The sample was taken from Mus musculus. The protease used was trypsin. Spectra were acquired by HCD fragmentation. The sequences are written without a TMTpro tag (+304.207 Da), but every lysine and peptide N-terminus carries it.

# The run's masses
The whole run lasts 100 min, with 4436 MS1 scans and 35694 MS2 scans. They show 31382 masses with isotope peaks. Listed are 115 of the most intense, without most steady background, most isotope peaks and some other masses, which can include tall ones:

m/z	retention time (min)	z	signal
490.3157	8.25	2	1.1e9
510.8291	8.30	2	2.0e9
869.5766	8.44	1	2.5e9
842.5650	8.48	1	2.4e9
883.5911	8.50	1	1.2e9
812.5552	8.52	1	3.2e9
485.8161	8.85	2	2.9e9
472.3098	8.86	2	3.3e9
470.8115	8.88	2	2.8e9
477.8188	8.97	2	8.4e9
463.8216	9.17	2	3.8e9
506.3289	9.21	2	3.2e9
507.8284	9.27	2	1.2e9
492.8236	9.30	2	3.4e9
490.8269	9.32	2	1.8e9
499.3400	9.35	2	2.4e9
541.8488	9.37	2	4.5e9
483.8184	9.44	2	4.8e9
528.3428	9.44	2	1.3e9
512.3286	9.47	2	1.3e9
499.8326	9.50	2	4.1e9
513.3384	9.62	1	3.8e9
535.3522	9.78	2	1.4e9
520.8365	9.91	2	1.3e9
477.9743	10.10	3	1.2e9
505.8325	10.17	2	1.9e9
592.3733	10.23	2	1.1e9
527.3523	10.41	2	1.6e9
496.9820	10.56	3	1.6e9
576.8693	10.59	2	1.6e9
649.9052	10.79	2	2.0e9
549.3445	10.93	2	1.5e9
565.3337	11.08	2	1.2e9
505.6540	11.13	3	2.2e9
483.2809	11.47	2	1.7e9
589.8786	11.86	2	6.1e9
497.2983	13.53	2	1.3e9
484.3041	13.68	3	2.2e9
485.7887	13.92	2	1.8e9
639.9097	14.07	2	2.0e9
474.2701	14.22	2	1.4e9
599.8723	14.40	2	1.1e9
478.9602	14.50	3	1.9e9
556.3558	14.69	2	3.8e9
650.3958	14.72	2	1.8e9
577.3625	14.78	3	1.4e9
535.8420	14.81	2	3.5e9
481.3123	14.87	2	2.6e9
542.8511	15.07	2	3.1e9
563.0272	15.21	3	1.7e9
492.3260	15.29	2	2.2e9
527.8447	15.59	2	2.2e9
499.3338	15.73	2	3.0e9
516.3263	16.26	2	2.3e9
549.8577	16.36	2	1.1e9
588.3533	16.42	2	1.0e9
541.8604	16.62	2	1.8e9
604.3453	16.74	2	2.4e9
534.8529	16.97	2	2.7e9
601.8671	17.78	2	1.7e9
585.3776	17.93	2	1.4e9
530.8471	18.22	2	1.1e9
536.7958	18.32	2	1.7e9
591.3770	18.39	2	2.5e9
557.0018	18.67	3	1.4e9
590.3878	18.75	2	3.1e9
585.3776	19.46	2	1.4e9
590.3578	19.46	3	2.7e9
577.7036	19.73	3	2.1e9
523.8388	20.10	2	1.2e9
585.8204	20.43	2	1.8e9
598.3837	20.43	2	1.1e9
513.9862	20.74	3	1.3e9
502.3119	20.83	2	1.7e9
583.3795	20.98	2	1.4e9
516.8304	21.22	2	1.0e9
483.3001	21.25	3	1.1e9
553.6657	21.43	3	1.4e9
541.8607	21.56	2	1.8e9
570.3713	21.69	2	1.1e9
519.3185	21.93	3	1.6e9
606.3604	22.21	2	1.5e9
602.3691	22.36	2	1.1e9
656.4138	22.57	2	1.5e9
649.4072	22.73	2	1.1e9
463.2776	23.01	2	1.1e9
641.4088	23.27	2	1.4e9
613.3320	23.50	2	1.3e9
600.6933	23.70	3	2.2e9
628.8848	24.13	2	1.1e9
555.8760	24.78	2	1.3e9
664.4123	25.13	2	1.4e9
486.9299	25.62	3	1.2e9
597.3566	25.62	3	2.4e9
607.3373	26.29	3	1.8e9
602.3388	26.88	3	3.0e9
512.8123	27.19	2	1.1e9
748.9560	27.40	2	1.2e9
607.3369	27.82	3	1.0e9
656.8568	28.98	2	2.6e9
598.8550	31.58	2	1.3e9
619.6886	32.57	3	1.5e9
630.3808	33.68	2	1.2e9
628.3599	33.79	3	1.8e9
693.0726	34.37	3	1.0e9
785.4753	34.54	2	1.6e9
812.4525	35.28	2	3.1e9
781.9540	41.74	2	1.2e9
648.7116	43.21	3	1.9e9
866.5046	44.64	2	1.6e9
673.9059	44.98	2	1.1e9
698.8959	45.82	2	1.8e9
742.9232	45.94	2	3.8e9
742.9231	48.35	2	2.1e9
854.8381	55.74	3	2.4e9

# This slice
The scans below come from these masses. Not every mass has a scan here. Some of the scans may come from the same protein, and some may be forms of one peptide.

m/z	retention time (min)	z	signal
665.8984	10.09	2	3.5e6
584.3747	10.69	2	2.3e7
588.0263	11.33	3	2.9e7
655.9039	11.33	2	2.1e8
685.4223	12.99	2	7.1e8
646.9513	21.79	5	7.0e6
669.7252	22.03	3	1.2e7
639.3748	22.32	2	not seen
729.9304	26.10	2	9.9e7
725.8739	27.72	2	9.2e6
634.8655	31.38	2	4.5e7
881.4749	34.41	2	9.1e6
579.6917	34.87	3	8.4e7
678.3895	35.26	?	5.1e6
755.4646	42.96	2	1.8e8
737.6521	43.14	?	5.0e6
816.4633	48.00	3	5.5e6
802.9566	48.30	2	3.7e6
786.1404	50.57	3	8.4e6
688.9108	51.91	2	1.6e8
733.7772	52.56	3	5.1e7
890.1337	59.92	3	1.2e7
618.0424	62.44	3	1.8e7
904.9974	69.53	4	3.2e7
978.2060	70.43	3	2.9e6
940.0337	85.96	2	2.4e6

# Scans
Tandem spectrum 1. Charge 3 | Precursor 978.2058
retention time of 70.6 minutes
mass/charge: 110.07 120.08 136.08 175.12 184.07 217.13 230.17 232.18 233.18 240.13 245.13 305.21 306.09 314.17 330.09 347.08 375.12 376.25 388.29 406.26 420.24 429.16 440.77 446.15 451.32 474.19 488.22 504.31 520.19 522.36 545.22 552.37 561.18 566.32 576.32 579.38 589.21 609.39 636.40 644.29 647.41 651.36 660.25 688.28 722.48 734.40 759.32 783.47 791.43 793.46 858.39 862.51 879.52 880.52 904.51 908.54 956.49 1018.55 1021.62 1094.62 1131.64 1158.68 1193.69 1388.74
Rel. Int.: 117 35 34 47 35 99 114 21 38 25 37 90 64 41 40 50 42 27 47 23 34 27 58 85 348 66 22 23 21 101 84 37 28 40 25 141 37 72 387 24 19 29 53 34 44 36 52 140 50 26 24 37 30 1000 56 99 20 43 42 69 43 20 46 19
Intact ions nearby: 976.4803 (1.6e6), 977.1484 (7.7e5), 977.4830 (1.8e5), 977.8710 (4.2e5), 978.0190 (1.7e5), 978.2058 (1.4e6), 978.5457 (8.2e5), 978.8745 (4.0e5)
Explained peaks: 451.32 (y1), 110.07 (immonium H), 908.54 (y6), 305.21 (cleaved tag), 609.39 (y3), 904.51 (b6), 791.43 (b5), 722.48 (y4), 1018.55 (b7), 1131.64 (b8), 1021.62 (y7), 314.17 (internal EAL), 552.37 (y2), 734.40 (b4), 376.25 (b1), 793.46 (y12(2+)), 504.31 (b2), 1158.68 (y8), 956.49 (b15(2+))
Call: AQTEGINISEEALNHLGEIGTK
Reliability: secure
Source protein: RuvB-like 1 (Ruvbl1, P60122)

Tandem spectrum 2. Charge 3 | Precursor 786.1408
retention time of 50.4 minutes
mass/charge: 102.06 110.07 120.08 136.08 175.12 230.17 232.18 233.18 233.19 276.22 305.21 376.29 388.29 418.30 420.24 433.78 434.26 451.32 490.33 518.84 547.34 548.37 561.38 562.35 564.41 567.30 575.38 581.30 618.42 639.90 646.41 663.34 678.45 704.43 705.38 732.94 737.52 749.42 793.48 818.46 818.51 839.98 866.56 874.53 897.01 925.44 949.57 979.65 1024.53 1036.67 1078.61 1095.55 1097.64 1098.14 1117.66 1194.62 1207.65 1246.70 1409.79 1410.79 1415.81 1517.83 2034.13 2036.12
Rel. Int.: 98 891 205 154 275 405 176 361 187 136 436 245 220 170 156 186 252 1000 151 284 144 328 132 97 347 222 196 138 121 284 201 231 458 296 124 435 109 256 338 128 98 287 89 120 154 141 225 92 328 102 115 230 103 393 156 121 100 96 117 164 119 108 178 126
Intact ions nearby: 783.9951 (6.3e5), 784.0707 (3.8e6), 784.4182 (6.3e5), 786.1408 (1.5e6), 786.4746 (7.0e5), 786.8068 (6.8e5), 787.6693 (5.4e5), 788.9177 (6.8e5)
Explained peaks: 451.32 (y1), 678.45 (y3), 305.21 (cleaved tag), 732.94 (b8(2+)), 564.41 (y2), 793.48 (y4), 704.43 (b7(2+)), 839.98 (b10(2+)), 639.90 (b6(2+)), 518.84 (b4(2+)), 949.57 (y6), 575.38 (b5(2+)), 433.78 (b2(2+)), 897.01 (b11(2+)), 490.33 (b3(2+)), 1078.61 (y7), 737.52 (b1), 1036.67 (b4), 1207.65 (y8), 102.06 (immonium E), 979.65 (b3), 866.56 (b2)
Call: KELGLEEGVDNLK
Reliability: secure
Source protein: DnaJ homolog subfamily C member 9 (Dnajc9, Q91WN1)

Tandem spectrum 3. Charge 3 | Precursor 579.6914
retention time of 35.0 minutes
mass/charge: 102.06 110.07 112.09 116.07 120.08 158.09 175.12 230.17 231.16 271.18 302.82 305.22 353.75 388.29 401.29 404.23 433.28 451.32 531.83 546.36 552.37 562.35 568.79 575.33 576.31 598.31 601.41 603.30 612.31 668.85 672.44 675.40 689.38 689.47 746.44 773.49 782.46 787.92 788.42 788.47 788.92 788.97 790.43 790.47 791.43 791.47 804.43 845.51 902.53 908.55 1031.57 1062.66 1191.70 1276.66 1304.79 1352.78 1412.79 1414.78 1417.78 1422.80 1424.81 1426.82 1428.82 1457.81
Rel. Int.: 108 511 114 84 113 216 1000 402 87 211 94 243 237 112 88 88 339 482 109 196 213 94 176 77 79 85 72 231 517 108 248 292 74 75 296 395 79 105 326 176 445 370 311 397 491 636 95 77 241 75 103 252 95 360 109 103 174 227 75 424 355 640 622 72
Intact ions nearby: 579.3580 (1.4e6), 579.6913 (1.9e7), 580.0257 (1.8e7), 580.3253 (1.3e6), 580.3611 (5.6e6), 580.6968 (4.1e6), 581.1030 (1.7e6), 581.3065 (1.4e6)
Explained peaks: 451.32 (y1), 433.28 (b1), 746.44 (b4), 675.40 (b3), 1062.66 (y7), 305.22 (cleaved tag), 353.75 (y3(2+)), 546.36 (b2), 112.09 (immonium R-NH3), 531.83 (y7(2+)), 1304.79 (y9), 102.06 (immonium E), 1031.57 (b7), 1191.70 (y8), 845.51 (b5), 689.47 (y3-NH3)
Call: QLEAVADRVK
Reliability: probable
Alternatives: QLEAEAKALR, outside chance
The evidence is split between these peptides.
Source protein: Ubiquinone biosynthesis monooxygenase COQ6, mitochondrial (Coq6, Q8R1S0)

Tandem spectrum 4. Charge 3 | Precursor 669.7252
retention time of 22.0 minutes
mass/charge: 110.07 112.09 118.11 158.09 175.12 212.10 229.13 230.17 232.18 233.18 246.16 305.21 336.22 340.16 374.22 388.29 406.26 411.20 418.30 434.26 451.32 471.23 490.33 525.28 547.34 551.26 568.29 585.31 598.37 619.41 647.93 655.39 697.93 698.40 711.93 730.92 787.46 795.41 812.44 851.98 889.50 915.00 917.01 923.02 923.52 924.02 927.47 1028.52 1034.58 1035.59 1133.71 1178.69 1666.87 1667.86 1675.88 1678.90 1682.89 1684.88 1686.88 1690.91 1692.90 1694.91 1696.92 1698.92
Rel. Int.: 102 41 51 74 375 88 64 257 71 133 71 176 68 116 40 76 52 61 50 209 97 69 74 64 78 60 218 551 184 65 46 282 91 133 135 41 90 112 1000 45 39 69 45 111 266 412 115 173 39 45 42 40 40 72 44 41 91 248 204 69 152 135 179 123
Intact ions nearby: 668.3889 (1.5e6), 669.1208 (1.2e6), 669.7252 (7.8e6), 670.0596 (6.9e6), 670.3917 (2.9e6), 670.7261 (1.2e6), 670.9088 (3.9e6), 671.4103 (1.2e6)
Explained peaks: 812.44 (y7), 585.31 (y5), 175.12 (y1), 655.39 (b6(2+)), 568.29 (y5-NH3), 434.26 (b1), 598.37 (b5(2+)), 305.21 (cleaved tag), 1028.52 (y9), 711.93 (b7(2+)), 698.40 (y6), 340.16 (internal PNQ), 927.47 (y8), 795.41 (y7-NH3), 787.46 (y11(2+)), 212.10 (internal PN), 547.34 (b2), 158.09 (y1-NH3), 490.33 (b3(2+)), 246.16 (y2), 471.23 (y4-NH3), 229.13 (y2-NH3), 411.20 (internal PNQA), 406.26 (a1), 730.92 (y10(2+)), 112.09 (immonium R-NH3), 374.22 (y3), 1178.69 (b5-NH3)
Call: ELKTDNLPNQAR
Reliability: secure
Source protein: Polypyrimidine tract-binding protein 3 (Ptbp3, Q8BHD7)

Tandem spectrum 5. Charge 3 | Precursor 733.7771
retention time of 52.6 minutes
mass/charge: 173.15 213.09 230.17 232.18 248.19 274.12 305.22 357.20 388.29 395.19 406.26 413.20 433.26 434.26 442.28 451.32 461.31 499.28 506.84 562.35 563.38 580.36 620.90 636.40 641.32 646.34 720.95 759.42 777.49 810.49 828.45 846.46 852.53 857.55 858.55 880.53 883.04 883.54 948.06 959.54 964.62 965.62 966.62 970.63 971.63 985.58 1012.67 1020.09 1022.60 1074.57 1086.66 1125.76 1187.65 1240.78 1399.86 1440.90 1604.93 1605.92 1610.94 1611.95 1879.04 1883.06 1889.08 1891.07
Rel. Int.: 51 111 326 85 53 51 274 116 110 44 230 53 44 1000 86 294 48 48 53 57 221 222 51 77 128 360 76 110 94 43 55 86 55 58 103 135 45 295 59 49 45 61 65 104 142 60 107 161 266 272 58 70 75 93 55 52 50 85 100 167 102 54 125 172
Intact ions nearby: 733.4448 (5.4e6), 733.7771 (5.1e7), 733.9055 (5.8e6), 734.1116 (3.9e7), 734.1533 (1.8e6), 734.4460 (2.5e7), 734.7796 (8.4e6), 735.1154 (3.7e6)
Explained peaks: 434.26 (b1), 646.34 (b3), 883.54 (y10(2+)), 451.32 (y1), 305.22 (cleaved tag), 1074.57 (b7), 406.26 (a1), 580.36 (y2), 563.38 (y4(2+)), 641.32 (internal PDLSLD), 213.09 (internal PD), 759.42 (b4), 1012.67 (y3), 777.49 (y8(2+)), 1240.78 (y5), 846.46 (b5), 720.95 (y7(2+)), 1187.65 (b8), 1125.76 (y4), 562.35 (y2-H2O), 828.45 (b5-H2O), 506.84 (y3(2+)), 413.20 (internal PDLS), 1440.90 (y7), 620.90 (y5(2+)), 959.54 (b6), 810.49 (b9(2+))
Call: EPDLSLDIKEK
Reliability: secure
Source protein: Major urinary protein 3 (Mup3, P04939)

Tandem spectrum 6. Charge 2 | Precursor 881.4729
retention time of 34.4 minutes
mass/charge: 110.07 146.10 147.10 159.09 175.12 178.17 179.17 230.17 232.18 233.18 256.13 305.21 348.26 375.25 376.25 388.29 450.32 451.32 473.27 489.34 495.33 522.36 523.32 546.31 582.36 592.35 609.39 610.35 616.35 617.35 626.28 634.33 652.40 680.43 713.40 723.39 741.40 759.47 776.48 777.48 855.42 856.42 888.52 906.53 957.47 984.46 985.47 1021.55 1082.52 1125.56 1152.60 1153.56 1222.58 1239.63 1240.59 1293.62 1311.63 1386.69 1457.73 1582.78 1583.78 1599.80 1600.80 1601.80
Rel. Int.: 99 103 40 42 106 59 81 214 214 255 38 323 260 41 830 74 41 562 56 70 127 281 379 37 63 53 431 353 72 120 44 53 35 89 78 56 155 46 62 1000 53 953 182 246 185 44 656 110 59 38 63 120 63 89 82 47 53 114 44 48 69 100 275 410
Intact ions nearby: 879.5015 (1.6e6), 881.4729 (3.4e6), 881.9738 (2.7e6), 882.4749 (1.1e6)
Explained peaks: 777.48 (y5), 856.42 (b5), 376.25 (b1), 985.47 (b6), 451.32 (y1), 609.39 (y3), 523.32 (b2), 610.35 (b3), 305.21 (cleaved tag), 522.36 (y2), 348.26 (a1), 906.53 (y6), 957.47 (a6), 888.52 (y6-H2O), 741.40 (b4), 495.33 (a2), 1153.56 (b8), 1386.69 (y10), 1021.55 (y7), 680.43 (y4), 1239.63 (y9), 1240.59 (b9), 713.40 (a4), 1222.58 (b9-H2O), 1152.60 (y8), 582.36 (a3), 1082.52 (b7), 723.39 (b4-H2O), 592.35 (b3-H2O), 1311.63 (b10), 1293.62 (b10-H2O), 759.47 (y5-H2O), 1125.56 (a8), 256.13 (internal PAS)
Call: AFSMDEPASAK
Reliability: secure
Source protein: G-protein coupled receptor family C group 5 member C (Gprc5c, Q8K3J9)

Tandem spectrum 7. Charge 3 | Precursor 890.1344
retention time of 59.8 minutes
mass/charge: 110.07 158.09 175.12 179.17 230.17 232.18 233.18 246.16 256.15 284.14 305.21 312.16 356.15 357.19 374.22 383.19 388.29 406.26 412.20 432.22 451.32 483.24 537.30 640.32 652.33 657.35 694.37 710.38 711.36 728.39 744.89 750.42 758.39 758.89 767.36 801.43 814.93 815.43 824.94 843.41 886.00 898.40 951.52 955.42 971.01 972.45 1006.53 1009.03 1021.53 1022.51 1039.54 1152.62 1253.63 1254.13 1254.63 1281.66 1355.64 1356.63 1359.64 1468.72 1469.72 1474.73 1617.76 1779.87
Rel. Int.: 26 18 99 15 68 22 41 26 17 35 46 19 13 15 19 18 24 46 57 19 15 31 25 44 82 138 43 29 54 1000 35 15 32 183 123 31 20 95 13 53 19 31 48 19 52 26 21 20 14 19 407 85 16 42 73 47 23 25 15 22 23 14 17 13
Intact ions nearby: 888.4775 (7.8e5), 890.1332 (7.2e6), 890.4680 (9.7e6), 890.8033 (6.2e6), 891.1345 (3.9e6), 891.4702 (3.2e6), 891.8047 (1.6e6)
Explained peaks: 728.39 (y6), 1039.54 (y9), 758.89 (b8(2+)), 657.35 (y5), 767.36 (b4), 175.12 (y1), 815.43 (b9(2+)), 1152.62 (y10), 652.33 (b3), 412.20 (internal PWQ), 711.36 (y6-NH3), 843.41 (y7), 971.01 (b12(2+)), 951.52 (y14(2+)), 1281.66 (y11), 305.21 (cleaved tag), 406.26 (b1), 640.32 (y5-NH3), 694.37 (b7(2+)), 284.14 (internal PW), 898.40 (b5), 483.24 (internal APWQ), 246.16 (y2), 537.30 (b2), 1006.53 (b13(2+)), 1009.03 (y15(2+)), 1022.51 (y9-NH3), 374.22 (y3), 955.42 (b6), 886.00 (y13(2+)), 312.16 (internal PVD), 383.19 (internal PVDA), 158.09 (y1-NH3), 256.15 (internal PW-CO), 357.19 (y3-NH3), 750.42 (internal MGKE), 1021.53 (y9-H2O)
Call: TMDDMGKEIPVDAPWQAR
Reliability: secure
Source protein: Amine oxidase [flavin-containing] A (Maoa, Q64133)

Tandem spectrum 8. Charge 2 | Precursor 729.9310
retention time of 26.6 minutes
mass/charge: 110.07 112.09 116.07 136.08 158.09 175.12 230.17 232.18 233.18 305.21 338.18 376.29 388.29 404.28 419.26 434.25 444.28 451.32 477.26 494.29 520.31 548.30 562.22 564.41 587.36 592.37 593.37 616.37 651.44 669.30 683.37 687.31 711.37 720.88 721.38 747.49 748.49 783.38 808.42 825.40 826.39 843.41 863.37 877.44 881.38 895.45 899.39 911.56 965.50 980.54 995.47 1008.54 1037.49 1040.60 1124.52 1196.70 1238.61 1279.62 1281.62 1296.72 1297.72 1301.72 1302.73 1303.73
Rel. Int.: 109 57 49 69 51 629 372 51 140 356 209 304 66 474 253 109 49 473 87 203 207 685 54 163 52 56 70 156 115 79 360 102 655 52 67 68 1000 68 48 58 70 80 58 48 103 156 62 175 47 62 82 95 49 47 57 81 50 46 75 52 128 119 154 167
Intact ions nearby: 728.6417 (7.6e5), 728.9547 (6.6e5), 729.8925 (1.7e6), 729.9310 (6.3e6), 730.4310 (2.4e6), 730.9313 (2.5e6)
Explained peaks: 748.49 (y4), 548.30 (b2), 711.37 (b3), 451.32 (y1), 683.37 (a3), 305.21 (cleaved tag), 419.26 (b1), 520.31 (a2), 911.56 (y5), 564.41 (y2), 895.45 (b5), 651.44 (y3), 1008.54 (b6), 136.08 (immonium Y), 980.54 (a6), 877.44 (b5-H2O), 808.42 (b4), 1040.60 (y6)
Call: NEYPSIK
Reliability: secure
Source protein: NPC intracellular cholesterol transporter 2 (Npc2, Q9Z0J0)

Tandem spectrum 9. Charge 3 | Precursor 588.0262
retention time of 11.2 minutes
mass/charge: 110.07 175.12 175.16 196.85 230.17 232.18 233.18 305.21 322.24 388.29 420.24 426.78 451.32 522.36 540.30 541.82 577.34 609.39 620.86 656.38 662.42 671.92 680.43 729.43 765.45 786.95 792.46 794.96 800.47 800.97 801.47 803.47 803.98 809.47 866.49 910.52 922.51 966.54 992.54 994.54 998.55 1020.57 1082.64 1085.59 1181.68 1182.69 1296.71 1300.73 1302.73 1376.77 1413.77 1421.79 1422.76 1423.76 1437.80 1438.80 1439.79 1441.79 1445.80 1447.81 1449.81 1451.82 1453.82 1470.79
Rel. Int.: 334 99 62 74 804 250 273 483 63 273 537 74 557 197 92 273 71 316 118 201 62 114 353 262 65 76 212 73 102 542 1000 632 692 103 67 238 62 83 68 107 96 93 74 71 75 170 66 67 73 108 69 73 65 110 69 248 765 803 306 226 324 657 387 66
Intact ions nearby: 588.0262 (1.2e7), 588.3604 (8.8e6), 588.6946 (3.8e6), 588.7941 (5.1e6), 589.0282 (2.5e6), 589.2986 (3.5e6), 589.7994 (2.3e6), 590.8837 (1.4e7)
Explained peaks: 451.32 (y1), 420.24 (b1), 305.21 (cleaved tag), 680.43 (y4), 609.39 (y3), 541.82 (b4(2+)), 910.52 (y6), 656.38 (b7(2+)), 522.36 (y2), 620.86 (b6(2+)), 671.92 (y7(2+)), 809.47 (y5), 426.78 (b2(2+)), 1082.64 (b4), 577.34 (b5(2+)), 662.42 (y4-H2O)
Call: DKTEASAK
Reliability: secure
Source protein: Ataxin-2 (Atxn2, O70305)

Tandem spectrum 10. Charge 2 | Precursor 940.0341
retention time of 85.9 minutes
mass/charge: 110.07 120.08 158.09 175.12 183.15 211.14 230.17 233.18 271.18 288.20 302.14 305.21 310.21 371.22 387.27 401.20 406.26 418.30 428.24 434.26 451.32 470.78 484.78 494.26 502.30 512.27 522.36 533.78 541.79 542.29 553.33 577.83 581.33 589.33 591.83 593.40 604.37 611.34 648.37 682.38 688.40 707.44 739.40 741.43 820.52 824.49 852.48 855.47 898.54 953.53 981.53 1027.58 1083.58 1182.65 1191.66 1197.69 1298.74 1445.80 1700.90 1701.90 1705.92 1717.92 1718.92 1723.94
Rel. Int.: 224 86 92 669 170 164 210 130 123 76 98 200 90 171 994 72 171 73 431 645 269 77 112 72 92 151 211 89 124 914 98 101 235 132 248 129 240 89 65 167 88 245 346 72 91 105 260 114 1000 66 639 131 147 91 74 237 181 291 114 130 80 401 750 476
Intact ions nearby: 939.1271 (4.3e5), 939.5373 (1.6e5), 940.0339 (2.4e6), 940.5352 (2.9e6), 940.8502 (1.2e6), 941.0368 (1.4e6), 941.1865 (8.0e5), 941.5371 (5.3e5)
Explained peaks: 898.54 (y8), 387.27 (y3), 175.12 (y1), 434.26 (b1), 981.53 (b6), 739.40 (b4), 1445.80 (y13), 852.48 (b5), 1197.69 (y11), 581.33 (b2), 305.21 (cleaved tag), 1298.74 (y12), 406.26 (a1), 183.15 (internal PI-CO), 682.38 (b3), 211.14 (internal PI), 512.27 (internal PIVSD), 589.33 (y5), 1027.58 (y9), 271.18 (y2-NH3), 824.49 (a5), 302.14 (internal VSD), 553.33 (a2), 502.30 (y4), 158.09 (y1-NH3), 310.21 (internal PIV), 611.34 (internal PIVSDV), 688.40 (y6), 120.08 (immonium F), 288.20 (y2), 1191.66 (b8), 401.20 (internal TGLE), 953.53 (a6)
Call: EFTGLEPIVSDVIR
Reliability: secure
Source protein: Cochlin (Coch, Q62507)
Probably co-isolated: LGEHNIDVLEGNEQFINAAK (3+), giving 451.32 (y1), 522.36 (y2), 593.40 (y3), 604.37 (b3), 707.44 (y4), 741.43 (b4), 820.52 (y5), 855.47 (b5), 1083.58 (b7), 1182.65 (b8)

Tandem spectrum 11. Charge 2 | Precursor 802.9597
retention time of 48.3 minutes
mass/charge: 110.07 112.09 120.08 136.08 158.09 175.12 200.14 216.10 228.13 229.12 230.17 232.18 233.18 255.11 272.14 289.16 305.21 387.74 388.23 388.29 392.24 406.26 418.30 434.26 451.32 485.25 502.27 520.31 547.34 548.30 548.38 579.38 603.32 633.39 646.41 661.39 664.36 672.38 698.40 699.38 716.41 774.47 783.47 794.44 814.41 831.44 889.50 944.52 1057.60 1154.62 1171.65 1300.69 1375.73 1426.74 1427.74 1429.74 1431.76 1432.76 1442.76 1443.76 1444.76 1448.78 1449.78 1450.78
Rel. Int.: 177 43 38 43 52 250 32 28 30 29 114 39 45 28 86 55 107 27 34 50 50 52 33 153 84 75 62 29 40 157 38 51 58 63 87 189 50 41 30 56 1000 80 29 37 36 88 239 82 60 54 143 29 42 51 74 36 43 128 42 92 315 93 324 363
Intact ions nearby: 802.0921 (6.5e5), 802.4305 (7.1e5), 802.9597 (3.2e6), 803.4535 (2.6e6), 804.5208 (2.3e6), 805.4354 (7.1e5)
Explained peaks: 716.41 (y6), 175.12 (y1), 889.50 (b5), 661.39 (b3), 548.30 (b2), 434.26 (b1), 1171.65 (y10), 305.21 (cleaved tag), 831.44 (y7), 272.14 (y2-NH3), 944.52 (y8), 774.47 (b4), 485.25 (y4-NH3), 633.39 (a3), 502.27 (y4), 1057.60 (y9), 603.32 (y5), 699.38 (y6-NH3), 289.16 (y2), 1154.62 (y10-NH3), 406.26 (a1), 158.09 (y1-NH3), 112.09 (immonium R-NH3), 794.44 (p-NH3(2+)), 814.41 (y7-NH3), 388.23 (y3), 200.14 (internal NI-CO), 228.13 (internal NI), 698.40 (y6-H2O), 229.12 (internal ID), 520.31 (a2), 216.10 (internal TN)
Call: ENIIDLTNVNR
Reliability: probable
Source protein: Major urinary protein 3 (Mup3, P04939)

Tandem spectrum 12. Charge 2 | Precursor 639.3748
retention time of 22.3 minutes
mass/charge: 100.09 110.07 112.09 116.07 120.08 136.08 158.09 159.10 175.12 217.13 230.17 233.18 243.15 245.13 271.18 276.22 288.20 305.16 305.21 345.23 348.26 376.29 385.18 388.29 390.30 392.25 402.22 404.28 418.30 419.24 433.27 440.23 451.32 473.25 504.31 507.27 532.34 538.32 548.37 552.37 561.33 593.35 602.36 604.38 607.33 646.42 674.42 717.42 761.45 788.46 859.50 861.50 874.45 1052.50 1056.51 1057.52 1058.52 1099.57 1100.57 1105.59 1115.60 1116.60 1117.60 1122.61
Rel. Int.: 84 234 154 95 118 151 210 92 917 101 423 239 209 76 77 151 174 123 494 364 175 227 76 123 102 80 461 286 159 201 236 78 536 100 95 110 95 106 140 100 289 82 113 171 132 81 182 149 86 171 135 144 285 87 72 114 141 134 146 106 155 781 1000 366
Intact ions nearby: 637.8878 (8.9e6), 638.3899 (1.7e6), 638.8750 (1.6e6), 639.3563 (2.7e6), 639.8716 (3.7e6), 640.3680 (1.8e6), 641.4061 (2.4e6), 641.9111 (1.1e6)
Explained peaks: 175.12 (y1), 305.21 (cleaved tag), 402.22 (y3-NH3), 404.28 (b1), 874.45 (y10), 376.29 (a1), 158.09 (y1-NH3), 419.24 (y3), 788.46 (b7), 112.09 (immonium R-NH3), 717.42 (b6), 859.50 (b8), 305.16 (y2-NH3), 120.08 (immonium F), 473.25 (y4-NH3), 532.34 (b3)
Call: VGAGAGAAPFR
Reliability: probable
Source protein: RNA-binding protein 15 (Rbm15, Q0VBL3)

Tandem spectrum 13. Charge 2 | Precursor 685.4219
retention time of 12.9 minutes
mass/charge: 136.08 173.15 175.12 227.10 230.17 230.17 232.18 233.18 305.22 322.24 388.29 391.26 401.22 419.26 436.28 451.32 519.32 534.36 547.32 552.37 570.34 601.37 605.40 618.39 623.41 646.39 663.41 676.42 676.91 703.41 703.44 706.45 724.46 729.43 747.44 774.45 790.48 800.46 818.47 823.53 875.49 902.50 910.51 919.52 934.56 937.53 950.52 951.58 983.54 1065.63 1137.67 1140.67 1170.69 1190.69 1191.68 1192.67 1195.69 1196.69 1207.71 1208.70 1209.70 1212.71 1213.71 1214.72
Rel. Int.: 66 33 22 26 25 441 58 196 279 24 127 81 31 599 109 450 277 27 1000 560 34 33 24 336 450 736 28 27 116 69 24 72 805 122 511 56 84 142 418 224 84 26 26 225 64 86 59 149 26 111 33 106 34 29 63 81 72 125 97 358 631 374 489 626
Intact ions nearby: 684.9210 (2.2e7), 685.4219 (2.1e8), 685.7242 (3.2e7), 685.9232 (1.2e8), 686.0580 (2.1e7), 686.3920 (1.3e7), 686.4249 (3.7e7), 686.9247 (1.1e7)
Explained peaks: 547.32 (b2), 724.46 (y4), 646.39 (b3), 419.26 (b1), 552.37 (y2), 747.44 (b4), 451.32 (y1), 623.41 (y3), 818.47 (b5), 618.39 (a3), 305.22 (cleaved tag), 519.32 (a2), 919.52 (b6), 823.53 (y5), 951.58 (y6), 800.46 (b5-H2O), 729.43 (b4-H2O), 676.91 (p-NH3(2+)), 790.48 (a5), 391.26 (a1), 706.45 (y4-H2O), 934.56 (y6-NH3), 676.42 (p-H2O(2+)), 534.36 (y2-H2O), 902.50 (b6-NH3), 605.40 (y3-H2O)
Call: NQVTATK
Reliability: secure
Source protein: Dihydrolipoyl dehydrogenase, mitochondrial (Dld, O08749)

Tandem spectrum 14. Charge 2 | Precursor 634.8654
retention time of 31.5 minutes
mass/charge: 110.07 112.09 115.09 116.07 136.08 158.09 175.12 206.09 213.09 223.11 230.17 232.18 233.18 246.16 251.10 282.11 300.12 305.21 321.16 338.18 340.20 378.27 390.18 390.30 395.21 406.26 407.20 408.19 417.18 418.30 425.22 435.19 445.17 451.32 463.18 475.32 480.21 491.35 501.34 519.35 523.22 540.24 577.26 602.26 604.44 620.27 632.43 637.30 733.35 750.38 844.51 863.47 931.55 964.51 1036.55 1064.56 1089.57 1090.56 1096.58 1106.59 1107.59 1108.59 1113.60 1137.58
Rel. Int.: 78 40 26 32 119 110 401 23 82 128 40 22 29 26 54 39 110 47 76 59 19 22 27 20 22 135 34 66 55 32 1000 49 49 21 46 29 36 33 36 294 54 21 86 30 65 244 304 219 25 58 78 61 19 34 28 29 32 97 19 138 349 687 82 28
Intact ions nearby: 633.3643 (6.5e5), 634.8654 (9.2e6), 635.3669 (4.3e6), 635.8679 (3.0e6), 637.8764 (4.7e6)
Explained peaks: 425.22 (y3), 175.12 (y1), 632.43 (b3), 519.35 (b2), 620.27 (y5-NH3), 637.30 (y5), 406.26 (b1), 223.11 (internal SY-CO), 136.08 (immonium Y), 300.12 (internal PDS), 158.09 (y1-NH3), 213.09 (internal PD), 844.51 (b5), 321.16 (y2-NH3), 408.19 (y3-NH3), 604.44 (a3), 863.47 (y7), 338.18 (y2), 750.38 (y6), 523.22 (y4-NH3), 251.10 (internal SY), 305.21 (cleaved tag), 463.18 (internal PDSY), 112.09 (immonium R-NH3), 282.11 (internal PDS-H2O), 501.34 (b2-H2O), 407.20 (y3-H2O), 491.35 (a2), 733.35 (y6-NH3), 378.27 (a1), 540.24 (y4), 931.55 (b6)
Call: TLIPDSYR
Reliability: secure
Source protein: Aminopeptidase N (Anpep, P97449)

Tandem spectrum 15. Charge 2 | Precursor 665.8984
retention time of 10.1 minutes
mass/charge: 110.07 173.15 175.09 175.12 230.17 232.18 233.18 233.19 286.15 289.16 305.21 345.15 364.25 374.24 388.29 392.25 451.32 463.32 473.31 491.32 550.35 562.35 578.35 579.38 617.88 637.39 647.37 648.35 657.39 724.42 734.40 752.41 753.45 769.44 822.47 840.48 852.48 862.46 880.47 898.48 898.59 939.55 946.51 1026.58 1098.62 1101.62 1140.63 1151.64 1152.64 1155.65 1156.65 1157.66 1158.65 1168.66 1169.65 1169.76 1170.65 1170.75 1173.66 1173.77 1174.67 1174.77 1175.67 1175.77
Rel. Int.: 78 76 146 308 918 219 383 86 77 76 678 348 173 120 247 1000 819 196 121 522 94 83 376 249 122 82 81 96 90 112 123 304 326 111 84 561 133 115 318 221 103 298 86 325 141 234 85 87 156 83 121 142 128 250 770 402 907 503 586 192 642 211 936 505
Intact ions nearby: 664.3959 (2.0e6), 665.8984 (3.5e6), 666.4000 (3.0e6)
Explained peaks: 392.25 (b1), 451.32 (y1), 305.21 (cleaved tag), 840.48 (y5), 491.32 (b2), 578.35 (b3), 753.45 (y4), 880.47 (b6), 752.41 (b5), 939.55 (y6), 579.38 (y2), 463.32 (a2), 364.25 (a1), 852.48 (a6), 734.40 (b5-H2O), 473.31 (b2-H2O), 862.46 (b6-H2O), 724.42 (a5), 550.35 (a3), 657.39 (p-NH3(2+)), 822.47 (y5-H2O), 562.35 (y2-NH3), 647.37 (b4-H2O)
Call: SVSSSQK
Reliability: secure
Source protein: MAP/microtubule affinity-regulating kinase 3 (Mark3, Q03141)

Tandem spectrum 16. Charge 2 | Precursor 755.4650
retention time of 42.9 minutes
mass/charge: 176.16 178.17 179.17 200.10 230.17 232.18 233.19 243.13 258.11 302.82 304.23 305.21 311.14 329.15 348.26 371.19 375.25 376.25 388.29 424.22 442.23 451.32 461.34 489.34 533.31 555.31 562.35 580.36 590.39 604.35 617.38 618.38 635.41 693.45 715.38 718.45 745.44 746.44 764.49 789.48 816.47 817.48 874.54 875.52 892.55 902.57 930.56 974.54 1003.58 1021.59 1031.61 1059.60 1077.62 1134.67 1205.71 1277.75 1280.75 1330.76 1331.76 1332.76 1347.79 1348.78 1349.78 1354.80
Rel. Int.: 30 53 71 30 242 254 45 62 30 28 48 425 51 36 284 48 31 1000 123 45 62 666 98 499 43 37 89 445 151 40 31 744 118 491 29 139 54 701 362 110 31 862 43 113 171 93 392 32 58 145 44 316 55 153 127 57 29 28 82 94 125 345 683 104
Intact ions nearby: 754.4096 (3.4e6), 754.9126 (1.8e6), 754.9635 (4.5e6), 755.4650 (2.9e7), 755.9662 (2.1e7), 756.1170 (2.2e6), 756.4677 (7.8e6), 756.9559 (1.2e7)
Explained peaks: 376.25 (b1), 817.48 (b5), 618.38 (b3), 746.44 (b4), 451.32 (y1), 489.34 (b2), 693.45 (y3), 580.36 (y2), 305.21 (cleaved tag), 930.56 (b6), 764.49 (y4), 1059.60 (b7), 348.26 (a1), 892.55 (y5), 1134.67 (y7), 590.39 (a3), 1021.59 (y6), 718.45 (a4), 875.52 (y5-NH3), 789.48 (a5), 461.34 (a2), 902.57 (a6), 562.35 (y2-H2O), 243.13 (internal LE), 442.23 (internal LEQA), 1003.58 (y6-H2O), 311.14 (internal EQA-H2O), 371.19 (internal LEQ), 1031.61 (a7), 874.54 (y5-H2O), 329.15 (internal EQA), 258.11 (internal EQ), 200.10 (internal QA)
Call: ALEQALEK
Reliability: secure
Source protein: Aminopeptidase N (Anpep, P97449)

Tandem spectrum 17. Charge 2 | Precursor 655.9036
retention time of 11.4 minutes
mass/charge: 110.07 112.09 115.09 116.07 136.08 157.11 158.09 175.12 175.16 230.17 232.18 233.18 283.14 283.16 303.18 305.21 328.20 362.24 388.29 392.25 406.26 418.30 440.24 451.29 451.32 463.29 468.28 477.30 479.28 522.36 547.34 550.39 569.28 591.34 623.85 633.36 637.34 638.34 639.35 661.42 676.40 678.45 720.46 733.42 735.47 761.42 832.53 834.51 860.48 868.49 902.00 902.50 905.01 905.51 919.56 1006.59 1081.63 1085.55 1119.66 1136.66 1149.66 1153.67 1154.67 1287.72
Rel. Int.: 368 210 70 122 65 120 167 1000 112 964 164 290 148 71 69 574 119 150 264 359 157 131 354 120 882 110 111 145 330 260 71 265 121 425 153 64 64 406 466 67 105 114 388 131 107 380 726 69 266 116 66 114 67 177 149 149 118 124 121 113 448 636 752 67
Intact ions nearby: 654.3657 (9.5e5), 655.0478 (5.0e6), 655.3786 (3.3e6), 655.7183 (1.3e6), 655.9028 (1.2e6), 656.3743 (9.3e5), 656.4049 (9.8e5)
Explained peaks: 451.32 (y1), 832.53 (y5), 305.21 (cleaved tag), 761.42 (b5), 392.25 (b1), 479.28 (b2), 860.48 (b6), 550.39 (y2), 919.56 (y6), 283.14 (internal PGQ), 733.42 (a5), 451.29 (a2), 678.45 (y3), 735.47 (y4), 661.42 (y3-NH3), 633.36 (b4)
Call: SSPGQVK
Reliability: secure
Source protein: Aldo-keto reductase family 1 member B7 (Akr1b7, P21300)

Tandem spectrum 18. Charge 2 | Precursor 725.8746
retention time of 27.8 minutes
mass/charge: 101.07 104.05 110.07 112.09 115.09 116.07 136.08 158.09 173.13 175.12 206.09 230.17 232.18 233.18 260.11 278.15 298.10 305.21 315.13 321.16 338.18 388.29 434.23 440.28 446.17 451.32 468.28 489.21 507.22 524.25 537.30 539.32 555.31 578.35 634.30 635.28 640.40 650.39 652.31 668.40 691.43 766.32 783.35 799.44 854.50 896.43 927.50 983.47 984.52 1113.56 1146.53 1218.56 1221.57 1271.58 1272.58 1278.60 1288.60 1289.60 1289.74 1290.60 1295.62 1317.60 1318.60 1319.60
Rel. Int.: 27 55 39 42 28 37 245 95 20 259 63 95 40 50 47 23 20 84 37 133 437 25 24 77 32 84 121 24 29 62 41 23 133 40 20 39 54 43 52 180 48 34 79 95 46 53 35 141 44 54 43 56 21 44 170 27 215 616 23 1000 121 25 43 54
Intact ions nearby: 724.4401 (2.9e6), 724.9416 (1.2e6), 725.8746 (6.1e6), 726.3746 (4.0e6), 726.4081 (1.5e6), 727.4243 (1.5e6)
Explained peaks: 338.18 (y2), 175.12 (y1), 136.08 (immonium Y), 668.40 (b3), 983.47 (y8), 555.31 (b2), 321.16 (y2-NH3), 468.28 (b1), 158.09 (y1-NH3), 799.44 (b4), 305.21 (cleaved tag), 783.35 (y6), 440.28 (a1), 524.25 (y4), 104.05 (immonium M), 1113.56 (b7), 640.40 (a3), 896.43 (y7), 652.31 (y5), 260.11 (internal MQ), 984.52 (b6), 650.39 (b3-H2O), 112.09 (immonium R-NH3), 537.30 (b2-H2O), 635.28 (y5-NH3), 315.13 (internal QGE), 927.50 (b5), 766.32 (y6-NH3), 446.17 (internal MQGE), 507.22 (y4-NH3), 101.07 (immonium Q), 634.30 (y5-H2O)
Call: YSIMQGEYR
Reliability: secure
Source protein: Cadherin-5 (Cdh5, P55284)

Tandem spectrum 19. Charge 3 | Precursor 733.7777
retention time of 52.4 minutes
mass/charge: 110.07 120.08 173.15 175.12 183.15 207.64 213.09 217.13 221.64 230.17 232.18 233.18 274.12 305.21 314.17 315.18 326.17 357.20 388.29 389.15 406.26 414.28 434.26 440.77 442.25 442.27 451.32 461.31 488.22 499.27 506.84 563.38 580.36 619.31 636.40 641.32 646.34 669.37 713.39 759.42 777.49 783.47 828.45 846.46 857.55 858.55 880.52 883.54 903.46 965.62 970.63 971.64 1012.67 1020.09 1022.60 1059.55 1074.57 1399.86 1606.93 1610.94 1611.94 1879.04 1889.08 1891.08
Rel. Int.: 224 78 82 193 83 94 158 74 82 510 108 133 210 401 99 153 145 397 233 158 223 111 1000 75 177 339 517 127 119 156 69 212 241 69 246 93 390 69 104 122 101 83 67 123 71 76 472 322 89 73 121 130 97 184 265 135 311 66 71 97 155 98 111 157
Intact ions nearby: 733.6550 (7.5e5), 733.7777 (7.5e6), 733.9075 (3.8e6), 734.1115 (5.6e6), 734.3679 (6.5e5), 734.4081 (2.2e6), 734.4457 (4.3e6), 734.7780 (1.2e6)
Same precursor as scan 5 and at about the same time. Shared peaks include scan 5's b7, y1, y2, y3, y3(2+), y4(2+), y8(2+) and y10(2+).
Explained peaks: 434.26 (b1), 451.32 (y1), 305.21 (cleaved tag), 646.34 (b3), 883.54 (y10(2+)), 1074.57 (b7), 580.36 (y2), 406.26 (a1), 563.38 (y4(2+)), 326.17 (internal PDL), 846.46 (b5), 759.42 (b4), 777.49 (y8(2+)), 1012.67 (y3), 641.32 (internal PDLSLD), 506.84 (y3(2+)), 828.45 (b5-H2O)
Call: EPDLSLDIKEK
Reliability: secure
Source protein: Major urinary protein 3 (Mup3, P04939)

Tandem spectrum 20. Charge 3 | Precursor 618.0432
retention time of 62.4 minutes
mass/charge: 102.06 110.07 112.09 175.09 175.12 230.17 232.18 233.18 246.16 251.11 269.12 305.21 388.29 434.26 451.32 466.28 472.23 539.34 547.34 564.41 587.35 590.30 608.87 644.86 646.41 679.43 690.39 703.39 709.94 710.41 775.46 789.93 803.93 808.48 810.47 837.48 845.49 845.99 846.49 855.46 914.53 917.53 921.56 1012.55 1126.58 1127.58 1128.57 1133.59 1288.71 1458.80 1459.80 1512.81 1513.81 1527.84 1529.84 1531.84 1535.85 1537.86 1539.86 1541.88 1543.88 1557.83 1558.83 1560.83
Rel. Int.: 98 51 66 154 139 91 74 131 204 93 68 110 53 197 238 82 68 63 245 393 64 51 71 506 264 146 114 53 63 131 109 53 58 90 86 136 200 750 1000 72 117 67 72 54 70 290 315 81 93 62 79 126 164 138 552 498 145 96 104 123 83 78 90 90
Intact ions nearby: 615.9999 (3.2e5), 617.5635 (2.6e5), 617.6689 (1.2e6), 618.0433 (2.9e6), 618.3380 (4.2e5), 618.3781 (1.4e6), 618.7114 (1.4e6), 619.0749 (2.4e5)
Explained peaks: 644.86 (b8(2+)), 564.41 (y2), 646.41 (b3), 547.34 (b2), 451.32 (y1), 434.26 (b1), 679.43 (y3), 914.53 (b5-NH3), 305.21 (cleaved tag), 775.46 (b4), 102.06 (immonium E), 1288.71 (b8), 808.48 (y4), 466.28 (b5(2+)), 921.56 (y5), 112.09 (immonium R-NH3), 587.35 (b7(2+)), 539.34 (y6(2+)), 709.94 (y9(2+))
Call: ELVERLEDLK
Reliability: secure
Source protein: Calcium uniporter protein, mitochondrial (Mcu, Q3UMR5)

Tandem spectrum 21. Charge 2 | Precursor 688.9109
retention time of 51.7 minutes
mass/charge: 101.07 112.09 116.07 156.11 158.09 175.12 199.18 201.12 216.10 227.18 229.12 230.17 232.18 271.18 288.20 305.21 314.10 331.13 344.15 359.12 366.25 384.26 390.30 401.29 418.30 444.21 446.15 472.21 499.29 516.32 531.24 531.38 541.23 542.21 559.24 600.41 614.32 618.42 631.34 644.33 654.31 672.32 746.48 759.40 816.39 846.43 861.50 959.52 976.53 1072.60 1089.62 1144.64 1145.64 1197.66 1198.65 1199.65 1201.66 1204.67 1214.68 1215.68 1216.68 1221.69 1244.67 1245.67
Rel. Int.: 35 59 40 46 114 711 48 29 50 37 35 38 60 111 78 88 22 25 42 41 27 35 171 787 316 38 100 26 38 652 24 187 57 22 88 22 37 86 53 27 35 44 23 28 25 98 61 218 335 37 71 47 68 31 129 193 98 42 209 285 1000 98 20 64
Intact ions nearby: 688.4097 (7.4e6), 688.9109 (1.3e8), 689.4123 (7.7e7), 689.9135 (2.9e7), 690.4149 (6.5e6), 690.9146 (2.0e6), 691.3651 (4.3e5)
Explained peaks: 401.29 (y3), 175.12 (y1), 516.32 (y4), 976.53 (b6), 418.30 (b1), 959.52 (y8), 531.38 (b2), 390.30 (a1), 158.09 (y1-NH3), 271.18 (y2-NH3), 446.15 (internal SQDD), 846.43 (y7), 305.21 (cleaved tag), 618.42 (b3), 288.20 (y2), 1089.62 (b7), 861.50 (b5), 112.09 (immonium R-NH3), 631.34 (y5), 216.10 (internal SQ), 199.18 (internal LL-CO), 344.15 (internal DDL), 359.12 (internal QDD), 444.21 (internal LSQD), 499.29 (y4-NH3), 614.32 (y5-NH3), 227.18 (internal LL), 384.26 (y3-NH3), 229.12 (internal DL), 101.07 (immonium Q), 201.12 (internal LS), 759.40 (y6), 472.21 (internal QDDL), 331.13 (internal SQD), 746.48 (b4), 600.41 (b3-H2O)
Call: ILSQDDLLR
Reliability: secure
Source protein: Solute carrier family 22 member 27 (Slc22a27, Q76M72) (or a close relative)

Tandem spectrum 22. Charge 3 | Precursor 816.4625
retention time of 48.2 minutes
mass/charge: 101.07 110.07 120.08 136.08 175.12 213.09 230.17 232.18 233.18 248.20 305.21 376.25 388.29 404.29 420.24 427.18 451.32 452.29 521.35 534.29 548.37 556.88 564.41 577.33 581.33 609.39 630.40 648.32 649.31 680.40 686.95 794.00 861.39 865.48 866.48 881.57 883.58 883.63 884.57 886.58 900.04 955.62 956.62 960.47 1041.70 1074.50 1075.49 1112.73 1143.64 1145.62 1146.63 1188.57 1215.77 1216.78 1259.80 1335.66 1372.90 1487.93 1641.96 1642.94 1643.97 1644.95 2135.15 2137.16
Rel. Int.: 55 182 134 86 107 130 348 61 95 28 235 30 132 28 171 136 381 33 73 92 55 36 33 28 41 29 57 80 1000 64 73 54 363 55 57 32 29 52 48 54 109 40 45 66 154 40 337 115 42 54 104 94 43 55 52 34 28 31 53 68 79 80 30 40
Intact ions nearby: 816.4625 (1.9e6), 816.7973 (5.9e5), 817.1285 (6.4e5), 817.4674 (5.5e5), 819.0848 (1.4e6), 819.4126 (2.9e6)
Explained peaks: 649.31 (b3), 451.32 (y1), 861.39 (b5), 1075.49 (b7), 305.21 (cleaved tag), 420.24 (b1), 1041.70 (y4), 427.18 (internal DPDV), 120.08 (immonium F), 213.09 (internal DP), 1112.73 (y5), 900.04 (y11(2+)), 1188.57 (b8), 534.29 (b2), 686.95 (y7(2+)), 521.35 (y4(2+)), 960.47 (b6), 630.40 (y6(2+)), 794.00 (y9(2+)), 1259.80 (y6), 883.63 (y2), 556.88 (y5(2+)), 1335.66 (b9), 1372.90 (y7)
Call: DNDPDVDLFAGTKK
Reliability: secure
Source protein: WASH complex subunit 2 (Washc2, Q6PGL7)

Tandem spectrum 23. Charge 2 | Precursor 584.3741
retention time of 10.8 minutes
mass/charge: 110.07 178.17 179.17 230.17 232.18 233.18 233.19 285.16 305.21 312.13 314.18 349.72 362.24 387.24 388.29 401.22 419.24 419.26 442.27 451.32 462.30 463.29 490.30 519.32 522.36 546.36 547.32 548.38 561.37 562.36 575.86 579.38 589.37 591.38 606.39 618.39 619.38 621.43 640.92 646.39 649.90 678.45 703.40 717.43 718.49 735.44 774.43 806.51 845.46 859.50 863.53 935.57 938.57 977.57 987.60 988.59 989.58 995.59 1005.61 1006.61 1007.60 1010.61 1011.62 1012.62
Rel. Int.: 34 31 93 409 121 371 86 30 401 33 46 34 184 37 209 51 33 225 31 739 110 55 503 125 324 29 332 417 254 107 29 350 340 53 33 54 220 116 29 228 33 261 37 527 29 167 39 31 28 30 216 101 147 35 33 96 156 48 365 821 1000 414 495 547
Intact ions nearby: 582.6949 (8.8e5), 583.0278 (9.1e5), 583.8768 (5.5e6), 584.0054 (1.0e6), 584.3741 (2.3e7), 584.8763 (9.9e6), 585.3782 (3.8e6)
Explained peaks: 451.32 (y1), 717.43 (b6), 305.21 (cleaved tag), 579.38 (y3), 589.37 (b4), 522.36 (y2), 561.37 (y3-H2O), 646.39 (b5), 619.38 (y4-NH3), 362.24 (b1), 562.36 (y3-NH3), 618.39 (y4-H2O), 806.51 (y6), 285.16 (internal AVGG), 575.86 (p-NH3(2+))
Call: GAVGGAK
Reliability: uncertain
Alternatives: GAGVGAK, outside chance
The order of two neighbouring residues is in doubt.
Source protein: Ubiquitin carboxyl-terminal hydrolase 19 (Usp19, Q3UJD6), if the peptide is right

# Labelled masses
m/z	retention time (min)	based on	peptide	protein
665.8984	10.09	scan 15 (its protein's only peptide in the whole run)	SVSSSQK	Mark3 (rests on one peptide)
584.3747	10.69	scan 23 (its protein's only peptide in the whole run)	GAVGGAK (uncertain)	Usp19, if the peptide is right (rests on one peptide)
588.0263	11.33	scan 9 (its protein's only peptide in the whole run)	DKTEASAK	Atxn2 (rests on one peptide)
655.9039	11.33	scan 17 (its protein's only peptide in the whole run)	SSPGQVK	Akr1b7 (rests on one peptide)
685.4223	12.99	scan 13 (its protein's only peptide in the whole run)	NQVTATK	Dld (rests on one peptide)
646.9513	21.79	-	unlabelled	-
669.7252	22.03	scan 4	ELKTDNLPNQAR	Ptbp3
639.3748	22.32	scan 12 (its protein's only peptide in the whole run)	VGAGAGAAPFR	Rbm15 (rests on one peptide)
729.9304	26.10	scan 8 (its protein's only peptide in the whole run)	NEYPSIK	Npc2 (rests on one peptide)
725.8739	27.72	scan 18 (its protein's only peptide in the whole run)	YSIMQGEYR	Cdh5 (rests on one peptide)
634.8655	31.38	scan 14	TLIPDSYR	Anpep
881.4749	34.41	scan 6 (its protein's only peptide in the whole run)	AFSMDEPASAK	Gprc5c (rests on one peptide)
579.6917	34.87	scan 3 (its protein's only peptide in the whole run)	QLEAVADRVK	Coq6 (rests on one peptide)
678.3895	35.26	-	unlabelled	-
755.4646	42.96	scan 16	ALEQALEK	Anpep
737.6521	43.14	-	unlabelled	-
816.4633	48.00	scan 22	DNDPDVDLFAGTKK	Washc2
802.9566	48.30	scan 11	ENIIDLTNVNR	Mup3
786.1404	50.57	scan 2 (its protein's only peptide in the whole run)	KELGLEEGVDNLK	Dnajc9 (rests on one peptide)
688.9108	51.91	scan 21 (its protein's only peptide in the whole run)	ILSQDDLLR	Slc22a27 (or a close relative) (rests on one peptide)
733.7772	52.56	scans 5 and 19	EPDLSLDIKEK	Mup3
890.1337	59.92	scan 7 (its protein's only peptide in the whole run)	TMDDMGKEIPVDAPWQAR	Maoa (rests on one peptide)
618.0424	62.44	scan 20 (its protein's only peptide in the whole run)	ELVERLEDLK	Mcu (rests on one peptide)
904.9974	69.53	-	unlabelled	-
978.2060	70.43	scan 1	AQTEGINISEEALNHLGEIGTK	Ruvbl1
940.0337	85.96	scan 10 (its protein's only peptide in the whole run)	EFTGLEPIVSDVIR	Coch (rests on one peptide)

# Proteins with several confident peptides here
- Scans 5, 11 and 19: 2 peptides of Major urinary protein 3 (Mup3, P04939). These scans cover residues 145-155 and 168-178 of its 184 residues.
- Scans 14 and 16: 2 peptides of Aminopeptidase N (Anpep, P97449). These scans cover residues 79-86 and 935-942 of its 966 residues.